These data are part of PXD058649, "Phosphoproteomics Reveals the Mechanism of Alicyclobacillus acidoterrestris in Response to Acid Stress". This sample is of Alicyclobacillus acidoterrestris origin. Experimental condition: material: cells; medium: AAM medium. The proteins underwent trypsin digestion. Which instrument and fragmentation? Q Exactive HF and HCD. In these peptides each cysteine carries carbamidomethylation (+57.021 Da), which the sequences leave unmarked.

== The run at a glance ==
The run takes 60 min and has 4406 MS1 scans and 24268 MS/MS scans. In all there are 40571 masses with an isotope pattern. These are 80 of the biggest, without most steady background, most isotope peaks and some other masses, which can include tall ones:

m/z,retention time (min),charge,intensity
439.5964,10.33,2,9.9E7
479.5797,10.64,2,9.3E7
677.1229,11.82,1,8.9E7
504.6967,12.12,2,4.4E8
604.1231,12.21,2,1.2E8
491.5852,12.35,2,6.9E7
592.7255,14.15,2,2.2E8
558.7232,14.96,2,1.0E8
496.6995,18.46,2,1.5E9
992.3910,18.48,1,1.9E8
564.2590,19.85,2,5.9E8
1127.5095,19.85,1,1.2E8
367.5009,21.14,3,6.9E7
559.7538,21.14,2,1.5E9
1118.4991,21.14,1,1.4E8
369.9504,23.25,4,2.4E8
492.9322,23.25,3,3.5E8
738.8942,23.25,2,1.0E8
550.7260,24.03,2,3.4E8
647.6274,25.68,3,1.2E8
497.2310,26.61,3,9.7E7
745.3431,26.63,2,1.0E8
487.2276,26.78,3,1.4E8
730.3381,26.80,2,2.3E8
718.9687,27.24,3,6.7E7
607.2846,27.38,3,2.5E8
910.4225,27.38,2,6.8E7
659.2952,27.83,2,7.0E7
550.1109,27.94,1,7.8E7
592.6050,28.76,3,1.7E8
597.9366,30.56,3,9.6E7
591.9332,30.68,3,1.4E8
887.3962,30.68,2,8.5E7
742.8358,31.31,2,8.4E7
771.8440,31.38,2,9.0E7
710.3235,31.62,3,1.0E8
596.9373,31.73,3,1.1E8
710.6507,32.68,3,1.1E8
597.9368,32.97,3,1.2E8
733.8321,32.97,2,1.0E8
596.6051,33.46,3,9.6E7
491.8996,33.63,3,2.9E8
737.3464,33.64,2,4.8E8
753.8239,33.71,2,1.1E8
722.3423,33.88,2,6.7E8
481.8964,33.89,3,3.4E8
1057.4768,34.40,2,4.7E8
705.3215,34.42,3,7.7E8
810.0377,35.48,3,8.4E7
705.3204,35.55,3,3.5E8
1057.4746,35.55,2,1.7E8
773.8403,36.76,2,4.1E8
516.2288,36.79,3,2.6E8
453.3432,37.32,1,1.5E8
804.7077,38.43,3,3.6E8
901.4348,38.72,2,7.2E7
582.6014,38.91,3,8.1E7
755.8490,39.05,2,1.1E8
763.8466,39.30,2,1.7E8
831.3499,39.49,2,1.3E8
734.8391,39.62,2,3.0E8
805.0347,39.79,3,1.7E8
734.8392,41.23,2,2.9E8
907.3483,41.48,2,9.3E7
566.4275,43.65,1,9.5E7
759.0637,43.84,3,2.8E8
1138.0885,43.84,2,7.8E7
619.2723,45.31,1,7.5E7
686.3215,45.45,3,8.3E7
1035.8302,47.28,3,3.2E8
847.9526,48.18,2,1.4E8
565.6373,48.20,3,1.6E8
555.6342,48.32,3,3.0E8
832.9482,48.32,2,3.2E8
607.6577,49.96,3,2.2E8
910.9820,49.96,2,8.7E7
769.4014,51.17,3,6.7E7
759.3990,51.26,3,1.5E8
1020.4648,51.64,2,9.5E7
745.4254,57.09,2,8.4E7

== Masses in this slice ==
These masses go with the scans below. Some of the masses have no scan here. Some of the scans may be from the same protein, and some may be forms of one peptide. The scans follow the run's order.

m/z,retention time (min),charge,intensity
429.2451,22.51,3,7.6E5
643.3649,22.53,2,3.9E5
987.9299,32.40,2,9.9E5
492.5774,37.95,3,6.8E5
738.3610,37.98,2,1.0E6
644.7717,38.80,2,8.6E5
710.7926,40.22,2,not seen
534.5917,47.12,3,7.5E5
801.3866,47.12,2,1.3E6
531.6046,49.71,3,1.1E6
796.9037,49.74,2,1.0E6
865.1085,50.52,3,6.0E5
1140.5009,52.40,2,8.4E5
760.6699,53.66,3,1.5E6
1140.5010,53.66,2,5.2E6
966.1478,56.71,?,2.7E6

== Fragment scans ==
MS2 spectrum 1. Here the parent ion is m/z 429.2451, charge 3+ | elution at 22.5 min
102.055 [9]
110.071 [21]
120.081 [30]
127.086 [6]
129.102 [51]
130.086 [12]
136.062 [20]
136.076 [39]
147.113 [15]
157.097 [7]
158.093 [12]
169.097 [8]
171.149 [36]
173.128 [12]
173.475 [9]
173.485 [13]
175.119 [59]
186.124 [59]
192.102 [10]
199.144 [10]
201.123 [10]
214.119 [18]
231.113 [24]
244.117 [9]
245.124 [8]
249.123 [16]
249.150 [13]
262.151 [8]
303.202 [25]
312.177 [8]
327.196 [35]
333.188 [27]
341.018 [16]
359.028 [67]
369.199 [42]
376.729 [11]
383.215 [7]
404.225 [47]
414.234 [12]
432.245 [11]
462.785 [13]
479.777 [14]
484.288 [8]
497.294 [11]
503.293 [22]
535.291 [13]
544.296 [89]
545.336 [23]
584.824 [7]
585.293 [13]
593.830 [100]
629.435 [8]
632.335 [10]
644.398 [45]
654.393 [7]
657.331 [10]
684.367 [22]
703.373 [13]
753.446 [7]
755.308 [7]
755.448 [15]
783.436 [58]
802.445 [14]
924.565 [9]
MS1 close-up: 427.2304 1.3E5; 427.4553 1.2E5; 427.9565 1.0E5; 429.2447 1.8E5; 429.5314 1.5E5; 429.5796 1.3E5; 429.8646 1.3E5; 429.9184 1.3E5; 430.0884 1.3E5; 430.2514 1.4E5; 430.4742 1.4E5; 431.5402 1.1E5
Sequence: VVERVAEVAASR (very strong, 99%)
From: Aldo/keto reductase (K1I37_06040, T0BQW0)
Ion assignments: y11++ (593.830), y10++ (544.296), y1+ (175.119), b7+ (783.436), y4+ (404.225), a2+ (171.149), y3+ (333.188), y5+ (503.293), y8+ (802.445), y9++ (479.777), y10-H2O++ (535.291), y7+ (703.373), y1-NH3+ (158.093), b2+ (199.144), y6+ (632.335), imm(E) (102.055), y2-NH3+ (245.124), y2+ (262.151), b4+ (484.288), b7-H2O++ (383.215), b6+ (654.393), y11-H2O++ (584.824)

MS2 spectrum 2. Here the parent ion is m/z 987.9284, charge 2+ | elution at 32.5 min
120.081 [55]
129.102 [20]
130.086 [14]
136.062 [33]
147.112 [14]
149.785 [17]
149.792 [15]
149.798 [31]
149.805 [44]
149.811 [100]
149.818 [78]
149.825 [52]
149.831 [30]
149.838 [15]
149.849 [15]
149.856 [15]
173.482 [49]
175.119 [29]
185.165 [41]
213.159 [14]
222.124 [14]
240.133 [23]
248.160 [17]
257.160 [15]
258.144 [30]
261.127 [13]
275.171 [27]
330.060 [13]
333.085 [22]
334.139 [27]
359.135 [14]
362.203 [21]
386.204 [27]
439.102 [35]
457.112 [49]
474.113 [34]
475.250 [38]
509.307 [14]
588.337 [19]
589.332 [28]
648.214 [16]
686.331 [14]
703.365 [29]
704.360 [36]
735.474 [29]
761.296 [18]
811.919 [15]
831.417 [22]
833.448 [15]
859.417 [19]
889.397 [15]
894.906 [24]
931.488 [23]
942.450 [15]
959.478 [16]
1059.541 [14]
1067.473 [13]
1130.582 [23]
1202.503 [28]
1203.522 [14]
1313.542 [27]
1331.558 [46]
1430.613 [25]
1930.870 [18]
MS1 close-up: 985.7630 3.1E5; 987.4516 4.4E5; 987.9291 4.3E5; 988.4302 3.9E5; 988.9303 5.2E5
Sequence: LVDGCVEY[Phospho]QQDLAEQK (very strong, 99%)
From: Uncharacterized protein (K1I37_21285, T0BTL8)
Ion assignments: y10+ (1331.558), a2+ (185.165), y4+ (475.250), y2-NH3+ (258.144), y6+ (703.365), y9+ (1202.503), y3-H2O+ (386.204), y2+ (275.171), y10-H2O+ (1313.542), y11+ (1430.613), int. DGC (333.085), y7+ (831.417), y1-H2O+ (129.102), y5+ (588.337), y8+ (959.478), y2-H2O+ (257.160), y8-NH3+ (942.450), y1-NH3+ (130.086), y6-NH3+ (686.331), b2+ (213.159), y1+ (147.112)

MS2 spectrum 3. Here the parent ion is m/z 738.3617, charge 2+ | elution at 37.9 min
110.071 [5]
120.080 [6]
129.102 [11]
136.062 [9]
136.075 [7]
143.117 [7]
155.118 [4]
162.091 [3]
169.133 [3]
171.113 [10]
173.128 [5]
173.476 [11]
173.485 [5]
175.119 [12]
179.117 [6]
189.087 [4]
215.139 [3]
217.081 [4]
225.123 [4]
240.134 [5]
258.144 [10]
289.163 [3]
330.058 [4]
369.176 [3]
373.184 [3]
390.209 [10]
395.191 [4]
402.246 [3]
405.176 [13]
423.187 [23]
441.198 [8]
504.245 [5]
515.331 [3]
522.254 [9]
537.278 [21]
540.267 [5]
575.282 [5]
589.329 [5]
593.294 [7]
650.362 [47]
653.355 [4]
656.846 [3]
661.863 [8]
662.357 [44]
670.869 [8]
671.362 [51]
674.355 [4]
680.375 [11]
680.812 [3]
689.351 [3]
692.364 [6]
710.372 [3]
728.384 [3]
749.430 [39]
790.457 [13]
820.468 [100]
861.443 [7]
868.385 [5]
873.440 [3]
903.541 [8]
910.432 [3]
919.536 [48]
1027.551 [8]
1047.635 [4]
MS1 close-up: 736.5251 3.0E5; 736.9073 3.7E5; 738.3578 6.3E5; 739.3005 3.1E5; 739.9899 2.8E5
Sequence: MS[Phospho]EKVAVLFTGGR via the M+1 peak (very strong, 99%)
From: Uncharacterized protein (K1I37_21285, T0BTL8)
Ion assignments: y8+ (820.468), y9+ (919.536), y6+ (650.362), y7+ (749.430), y5+ (537.278), y1+ (175.119), int. EK (258.144), int. VA (171.113), y4+ (390.209), int. VA-CO (143.117), imm(F) (120.080), int. EK-H2O (240.134), y10+ (1047.635), y4-NH3+ (373.184), y3+ (289.163)

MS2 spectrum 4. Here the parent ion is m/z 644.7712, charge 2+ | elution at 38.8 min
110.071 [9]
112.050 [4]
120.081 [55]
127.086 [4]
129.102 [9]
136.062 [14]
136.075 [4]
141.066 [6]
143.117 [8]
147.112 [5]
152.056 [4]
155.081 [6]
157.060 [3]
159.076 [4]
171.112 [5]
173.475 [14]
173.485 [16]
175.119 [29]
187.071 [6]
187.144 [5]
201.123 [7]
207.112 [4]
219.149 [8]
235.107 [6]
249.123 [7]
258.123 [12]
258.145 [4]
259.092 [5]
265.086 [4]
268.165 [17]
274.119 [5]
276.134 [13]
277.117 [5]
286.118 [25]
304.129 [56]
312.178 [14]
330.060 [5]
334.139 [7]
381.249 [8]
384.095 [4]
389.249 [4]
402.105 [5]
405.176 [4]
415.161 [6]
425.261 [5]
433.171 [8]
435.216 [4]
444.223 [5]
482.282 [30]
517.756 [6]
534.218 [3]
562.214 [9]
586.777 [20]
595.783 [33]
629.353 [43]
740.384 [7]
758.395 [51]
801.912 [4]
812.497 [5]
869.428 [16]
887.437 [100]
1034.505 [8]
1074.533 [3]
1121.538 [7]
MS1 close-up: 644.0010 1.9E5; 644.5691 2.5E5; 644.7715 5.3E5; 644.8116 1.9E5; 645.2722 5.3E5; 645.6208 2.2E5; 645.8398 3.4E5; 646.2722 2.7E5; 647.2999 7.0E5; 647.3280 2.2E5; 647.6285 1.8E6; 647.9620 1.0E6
Sequence: S[Phospho]SFEEFGLHR (strong, 85%); alternatively SS[Phospho]FEEFGLHR (very weak, 10%)
From: ATP-dependent RNA helicase CshA (K1I37_10415, T0BQA3)
Ion assignments for the first candidate: y7+ (887.437), b3-H3PO4+ (304.129), imm(F) (120.081), y6+ (758.395), y5+ (629.353), precursor-H3PO4++ (595.783), y4+ (482.282), y1+ (175.119), y7-H2O+ (869.428), y2+ (312.178), imm(H) (110.071), b5-H3PO4+ (562.214), y8+ (1034.505), b4-H3PO4+ (433.171), int. GL-CO (143.117), y6-H2O+ (740.384), y9+ (1121.538), int. EFG (334.139), int. FE-CO (249.123), int. SF (235.107), y8++ (517.756), y3+ (425.261), b3+ (402.105), int. FE (277.117), y7++ (444.223), int. GL (171.112), int. EE (259.092), y7-H2O++ (435.216), b3-H2O+ (384.095), int. SF-CO (207.112), b2-H3PO4+ (157.060)

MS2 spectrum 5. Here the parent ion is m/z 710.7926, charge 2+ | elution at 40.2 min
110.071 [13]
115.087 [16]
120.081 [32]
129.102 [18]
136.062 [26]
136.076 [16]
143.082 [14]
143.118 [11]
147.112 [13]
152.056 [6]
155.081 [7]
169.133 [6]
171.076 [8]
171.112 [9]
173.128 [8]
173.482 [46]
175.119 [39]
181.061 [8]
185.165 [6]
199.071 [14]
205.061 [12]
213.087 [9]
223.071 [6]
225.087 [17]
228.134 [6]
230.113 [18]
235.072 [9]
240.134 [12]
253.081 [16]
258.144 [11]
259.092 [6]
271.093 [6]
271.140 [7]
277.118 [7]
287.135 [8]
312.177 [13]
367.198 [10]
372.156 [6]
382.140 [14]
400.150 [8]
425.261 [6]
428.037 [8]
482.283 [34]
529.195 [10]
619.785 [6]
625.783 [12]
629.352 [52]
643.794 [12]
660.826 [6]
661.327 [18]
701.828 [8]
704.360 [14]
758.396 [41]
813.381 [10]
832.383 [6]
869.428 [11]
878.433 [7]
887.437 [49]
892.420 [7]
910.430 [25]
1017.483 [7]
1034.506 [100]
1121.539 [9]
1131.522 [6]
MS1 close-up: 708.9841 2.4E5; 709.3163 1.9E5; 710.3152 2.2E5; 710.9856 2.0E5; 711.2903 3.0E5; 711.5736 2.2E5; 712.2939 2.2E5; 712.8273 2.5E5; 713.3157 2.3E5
Sequence: MS[Phospho]SFEEFGLHR via the M+1 peak (strong, 95%)
From: ATP-dependent RNA helicase CshA (K1I37_10415, T0BQA3)
Ion assignments: y8+ (1034.506), y5+ (629.352), y7+ (887.437), y6+ (758.396), y1+ (175.119), y4+ (482.283), imm(F) (120.081), y2+ (312.177), imm(H) (110.071), y7-H2O+ (869.428), int. GL-CO (143.118), int. GL (171.112), y9+ (1121.539), int. FE (277.118), y8-NH3+ (1017.483), y3+ (425.261), int. EE (259.092)

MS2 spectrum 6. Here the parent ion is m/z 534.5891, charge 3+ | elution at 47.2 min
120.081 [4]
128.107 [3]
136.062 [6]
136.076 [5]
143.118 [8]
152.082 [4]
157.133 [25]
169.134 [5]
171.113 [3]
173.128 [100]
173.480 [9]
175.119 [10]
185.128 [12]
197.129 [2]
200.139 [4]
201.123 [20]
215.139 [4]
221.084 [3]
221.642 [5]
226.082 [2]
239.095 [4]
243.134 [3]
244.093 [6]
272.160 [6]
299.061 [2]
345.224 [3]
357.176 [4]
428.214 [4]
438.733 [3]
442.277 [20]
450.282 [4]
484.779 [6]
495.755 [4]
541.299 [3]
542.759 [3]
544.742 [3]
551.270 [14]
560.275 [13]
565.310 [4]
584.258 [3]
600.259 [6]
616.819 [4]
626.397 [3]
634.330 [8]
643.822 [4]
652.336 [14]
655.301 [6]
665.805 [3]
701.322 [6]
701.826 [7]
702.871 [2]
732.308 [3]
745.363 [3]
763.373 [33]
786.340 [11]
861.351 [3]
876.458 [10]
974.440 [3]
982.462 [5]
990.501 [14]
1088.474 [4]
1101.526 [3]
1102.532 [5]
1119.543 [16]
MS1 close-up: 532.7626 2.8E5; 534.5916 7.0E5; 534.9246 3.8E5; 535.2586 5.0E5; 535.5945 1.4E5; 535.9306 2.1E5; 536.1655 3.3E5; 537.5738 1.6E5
Sequence: SIAIENIES[Phospho]DFKR (very strong, 99%)
From: Uncharacterized protein (K1I37_21285, T0BTL8)
Ion assignments: a2+ (173.128), y6-H3PO4+ (763.373), int. IA-CO (157.133), b2+ (201.123), y9-H3PO4+ (1119.543), y11-H3PO4++ (652.336), y8-H3PO4+ (990.501), y9-H3PO4++ (560.275), int. IA (185.128), y7-H3PO4+ (876.458), y1+ (175.119), y5-H3PO4+ (634.330), y11++ isotope (701.826), y11++ (701.322), b3+ (272.160), y9-H2O++ (600.259), int. EN (244.093), y3+ (450.282), y8-H3PO4++ (495.755), int. IE-CO (215.139), y10-H3PO4++ (616.819), int. AIEN (428.214), int. IEN (357.176), imm(F) (120.081), y8+ (1088.474), y4+ (565.310), y7-H3PO4++ (438.733), y7+ (974.440), y5+ (732.308), y8++ (544.742), y6+ (861.351), y10++ (665.805), int. IE (243.134), int. EN-H2O (226.082)

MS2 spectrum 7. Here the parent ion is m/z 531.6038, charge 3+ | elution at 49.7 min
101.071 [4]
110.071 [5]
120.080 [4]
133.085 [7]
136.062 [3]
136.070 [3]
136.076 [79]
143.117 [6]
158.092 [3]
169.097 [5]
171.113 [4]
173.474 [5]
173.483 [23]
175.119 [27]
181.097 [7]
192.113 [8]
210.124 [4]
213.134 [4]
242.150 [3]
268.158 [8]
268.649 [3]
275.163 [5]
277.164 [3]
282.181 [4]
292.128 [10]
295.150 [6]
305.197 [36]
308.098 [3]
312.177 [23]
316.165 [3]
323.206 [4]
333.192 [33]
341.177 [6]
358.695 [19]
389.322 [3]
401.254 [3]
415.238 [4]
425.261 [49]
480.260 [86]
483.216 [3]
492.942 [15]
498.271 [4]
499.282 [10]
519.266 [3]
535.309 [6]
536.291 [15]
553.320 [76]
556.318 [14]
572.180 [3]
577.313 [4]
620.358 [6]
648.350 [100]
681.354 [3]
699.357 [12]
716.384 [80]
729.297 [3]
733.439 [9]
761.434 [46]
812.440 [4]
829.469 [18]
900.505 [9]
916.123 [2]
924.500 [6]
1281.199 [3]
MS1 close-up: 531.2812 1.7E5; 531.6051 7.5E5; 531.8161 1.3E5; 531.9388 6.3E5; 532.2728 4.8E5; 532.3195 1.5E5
Sequence: LGTDYVDLYQIHR (strong, 90%)
From: Aldo/keto reductase (K1I37_06040, T0BQW0)
Ion assignments: y5+ (716.384), imm(Y) (136.076), y4+ (553.320), y3+ (425.261), y1+ (175.119), y2+ (312.177), y5++ (358.695), y6+ (829.469), y4-NH3+ (536.291), y5-NH3+ (699.357), int. YQ (292.128), a2+ (143.117), y2-NH3+ (295.150), y4-H2O+ (535.309), imm(H) (110.071), y6-NH3+ (812.440), b2+ (171.113), imm(Q) (101.071), y6++ (415.238), y3++ (213.134), y4-NH3++ (268.649), y4++ (277.164), y1-NH3+ (158.092), int. QI (242.150)

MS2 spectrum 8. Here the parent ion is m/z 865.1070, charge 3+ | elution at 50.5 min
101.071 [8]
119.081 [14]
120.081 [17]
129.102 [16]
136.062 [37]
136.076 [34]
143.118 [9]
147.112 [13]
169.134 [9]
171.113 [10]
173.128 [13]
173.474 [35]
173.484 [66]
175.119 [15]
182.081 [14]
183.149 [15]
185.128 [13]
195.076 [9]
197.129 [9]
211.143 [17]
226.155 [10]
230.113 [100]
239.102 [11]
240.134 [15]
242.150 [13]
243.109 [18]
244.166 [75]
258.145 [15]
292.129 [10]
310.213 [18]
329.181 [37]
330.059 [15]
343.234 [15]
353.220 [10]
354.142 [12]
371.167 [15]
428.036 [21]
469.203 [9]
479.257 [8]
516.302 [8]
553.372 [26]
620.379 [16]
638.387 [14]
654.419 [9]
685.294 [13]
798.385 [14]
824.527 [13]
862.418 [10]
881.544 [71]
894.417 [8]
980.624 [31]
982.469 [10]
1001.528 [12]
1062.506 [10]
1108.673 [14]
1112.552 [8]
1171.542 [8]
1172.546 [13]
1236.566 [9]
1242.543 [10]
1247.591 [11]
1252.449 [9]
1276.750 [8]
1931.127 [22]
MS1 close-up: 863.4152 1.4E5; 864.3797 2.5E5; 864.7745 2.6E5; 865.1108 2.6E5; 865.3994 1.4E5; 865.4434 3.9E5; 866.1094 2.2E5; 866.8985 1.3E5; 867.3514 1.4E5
Sequence: TQVPSGS[Phospho]SASFINQQVGGLTPIVPK via the M+1 peak (very weak, 25%); alternatively TQVPSGSSAS[Phospho]FINQQVGGLTPIVPK via the M+1 peak (very weak, 25%); alternatively TQVPS[Phospho]GSSASFINQQVGGLTPIVPK via the M+1 peak (very weak, 25%); alternatively TQVPSGSS[Phospho]ASFINQQVGGLTPIVPK via the M+1 peak (very weak, 25%)
From: D-alanine--D-alanine ligase (ddl, T0BNQ4)
Ion assignments for the first candidate: b2+ (230.113), y2+ (244.166), y9+ (881.544), b3+ (329.181), y10+ (980.624), y5+ (553.372), int. PIV (310.213), imm(F) (120.081), y1-H2O+ (129.102), y3+ (343.234), int. NQQ (371.167), y11+ (1108.673), y8+ (824.527), y1+ (147.112), y2-H2O+ (226.155), b12+ (1242.543), y6+ (654.419), imm(Q) (101.071)

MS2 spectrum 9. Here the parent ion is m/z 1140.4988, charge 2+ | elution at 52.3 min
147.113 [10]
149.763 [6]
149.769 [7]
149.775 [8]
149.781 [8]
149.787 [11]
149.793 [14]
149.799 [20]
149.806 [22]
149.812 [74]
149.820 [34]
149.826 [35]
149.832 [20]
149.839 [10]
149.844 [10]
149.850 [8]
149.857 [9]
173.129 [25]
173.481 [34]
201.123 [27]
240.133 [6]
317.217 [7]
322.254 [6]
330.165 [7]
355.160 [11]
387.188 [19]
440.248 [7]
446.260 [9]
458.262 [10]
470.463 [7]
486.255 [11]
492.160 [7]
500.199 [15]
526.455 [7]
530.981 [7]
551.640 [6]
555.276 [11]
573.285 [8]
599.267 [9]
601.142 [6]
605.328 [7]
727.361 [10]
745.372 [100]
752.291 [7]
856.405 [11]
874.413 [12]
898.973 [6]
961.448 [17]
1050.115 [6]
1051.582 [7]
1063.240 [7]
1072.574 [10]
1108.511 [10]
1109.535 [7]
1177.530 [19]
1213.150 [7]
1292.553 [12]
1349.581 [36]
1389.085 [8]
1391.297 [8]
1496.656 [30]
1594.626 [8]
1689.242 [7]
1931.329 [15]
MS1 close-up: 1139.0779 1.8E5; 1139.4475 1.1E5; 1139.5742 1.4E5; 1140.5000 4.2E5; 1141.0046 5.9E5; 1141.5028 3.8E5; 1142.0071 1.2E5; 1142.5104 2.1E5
Sequence: SLEGVSIFGDS[Phospho]FSEPSDEAVK (very strong, 99%)
From: Uncharacterized protein (K1I37_21285, T0BTL8)
Ion assignments: y7+ (745.372), y13-H3PO4+ (1349.581), y14-H3PO4+ (1496.656), b2+ (201.123), a2+ (173.129), y11-H3PO4+ (1177.530), b4+ (387.188), y9+ (961.448), int. PSDEA (500.199), y8+ (874.413), y12-H3PO4+ (1292.553), y8-H2O+ (856.405), b5+ (486.255), b6-H2O+ (555.276), a5+ (458.262), y10+ (1108.511), y1+ (147.113), y7-H2O+ (727.361), int. PSDEAV (599.267), y4+ (446.260), b6+ (573.285), y14+ (1594.626), b3+ (330.165), y3+ (317.217)

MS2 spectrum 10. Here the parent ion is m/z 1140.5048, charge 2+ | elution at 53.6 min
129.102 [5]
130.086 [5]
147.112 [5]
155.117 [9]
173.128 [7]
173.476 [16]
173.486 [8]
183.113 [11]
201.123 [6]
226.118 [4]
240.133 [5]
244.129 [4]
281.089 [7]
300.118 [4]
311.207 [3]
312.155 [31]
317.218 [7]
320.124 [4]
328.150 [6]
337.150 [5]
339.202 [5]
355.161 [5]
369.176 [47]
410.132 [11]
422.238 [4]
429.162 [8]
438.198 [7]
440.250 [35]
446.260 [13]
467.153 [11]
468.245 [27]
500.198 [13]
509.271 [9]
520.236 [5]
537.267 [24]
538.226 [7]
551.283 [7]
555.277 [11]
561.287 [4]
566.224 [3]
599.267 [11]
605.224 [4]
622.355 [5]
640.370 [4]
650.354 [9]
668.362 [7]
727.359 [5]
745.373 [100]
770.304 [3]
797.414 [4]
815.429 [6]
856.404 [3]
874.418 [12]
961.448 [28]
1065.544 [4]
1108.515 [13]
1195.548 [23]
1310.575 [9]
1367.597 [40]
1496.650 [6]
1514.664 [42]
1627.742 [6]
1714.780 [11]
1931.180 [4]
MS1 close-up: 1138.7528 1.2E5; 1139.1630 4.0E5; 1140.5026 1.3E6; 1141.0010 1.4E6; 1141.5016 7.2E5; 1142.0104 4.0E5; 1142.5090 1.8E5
The same precursor as scan 9. A modification may sit on another residue here, which would move the fragments between the two sites. Shared peaks include that scan's y1+, y3+, y4+, y7+, y8+, y9+ and y10+.
Sequence: S[Phospho]LEGVSIFGDSFSEPSDEAVK (very strong, 99%)
From: Uncharacterized protein (K1I37_21285, T0BTL8)
Ion assignments: y7+ (745.373), b4-H3PO4+ (369.176), y14+ (1514.664), y13+ (1367.597), b3-H3PO4+ (312.155), y9+ (961.448), b5-H3PO4+ (468.245), y11+ (1195.548), int. PSDEA (500.198), y4+ (446.260), y10+ (1108.515), y8+ (874.418), b3+ (410.132), b2-H3PO4+ (183.113), int. PSDEAV (599.267), b6-H3PO4+ (555.277), b4+ (467.153), y16+ (1714.780), y12+ (1310.575), int. EPSD (429.162), b7-H3PO4+ (668.362), y3+ (317.218), a5+ (538.226), b2+ (281.089), int. SI-CO (173.128), b8-H3PO4+ (815.429), y15+ (1627.742), y14-H2O+ (1496.650), int. SI (201.123), y1+ (147.112), y7-H2O+ (727.359), y1-NH3+ (130.086), y1-H2O+ (129.102), int. GVS-H2O (226.118), int. FGD (320.124), int. PSD (300.118), int. GVS (244.129), y5+ (561.287), b5+ (566.224), y8-H2O+ (856.404)

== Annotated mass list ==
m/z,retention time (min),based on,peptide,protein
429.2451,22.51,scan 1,VVERVAEVAASR,Aldo/keto reductase (T0BQW0)
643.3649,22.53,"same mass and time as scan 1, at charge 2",VVERVAEVAASR,Aldo/keto reductase (T0BQW0)
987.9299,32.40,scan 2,LVDGCVEY[Phospho]QQDLAEQK,Uncharacterized protein (T0BTL8)
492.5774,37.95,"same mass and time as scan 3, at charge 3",MS[Phospho]EKVAVLFTGGR via the M+1 peak,Uncharacterized protein (T0BTL8)
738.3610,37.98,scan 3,MS[Phospho]EKVAVLFTGGR via the M+1 peak,Uncharacterized protein (T0BTL8)
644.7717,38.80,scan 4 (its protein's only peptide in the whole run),S[Phospho]SFEEFGLHR (site uncertain),ATP-dependent RNA helicase CshA (T0BQA3) (rests on one peptide)
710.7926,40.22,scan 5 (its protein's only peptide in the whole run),MS[Phospho]SFEEFGLHR via the M+1 peak,ATP-dependent RNA helicase CshA (T0BQA3) (rests on one peptide)
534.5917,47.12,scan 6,SIAIENIES[Phospho]DFKR,Uncharacterized protein (T0BTL8)
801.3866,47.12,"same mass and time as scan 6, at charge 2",SIAIENIES[Phospho]DFKR,Uncharacterized protein (T0BTL8)
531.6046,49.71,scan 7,LGTDYVDLYQIHR,Aldo/keto reductase (T0BQW0)
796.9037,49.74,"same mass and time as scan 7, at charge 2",LGTDYVDLYQIHR,Aldo/keto reductase (T0BQW0)
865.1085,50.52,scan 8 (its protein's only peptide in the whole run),TQVPSGS[Phospho]SASFINQQVGGLTPIVPK via the M+1 peak (site uncertain),ddl (rests on one peptide)
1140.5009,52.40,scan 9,SLEGVSIFGDS[Phospho]FSEPSDEAVK,Uncharacterized protein (T0BTL8)
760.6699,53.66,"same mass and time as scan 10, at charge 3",S[Phospho]LEGVSIFGDSFSEPSDEAVK,Uncharacterized protein (T0BTL8)
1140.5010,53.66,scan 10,S[Phospho]LEGVSIFGDSFSEPSDEAVK,Uncharacterized protein (T0BTL8)
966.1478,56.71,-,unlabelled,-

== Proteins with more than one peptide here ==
- Scans 1 and 7: 2 peptides of Aldo/keto reductase (K1I37_06040, T0BQW0). These scans cover residues 118-130 and 252-263 of its 326 residues.
- Scans 2, 3, 6, 9 and 10: 4 peptides of Uncharacterized protein (K1I37_21285, T0BTL8). These scans cover residues 1-13, 74-86, 116-131 and 175-195 of its 236 residues.
- Scans 4 and 5: 2 peptides of ATP-dependent RNA helicase CshA (K1I37_10415, T0BQA3). These scans cover residues 1-11 of its 526 residues.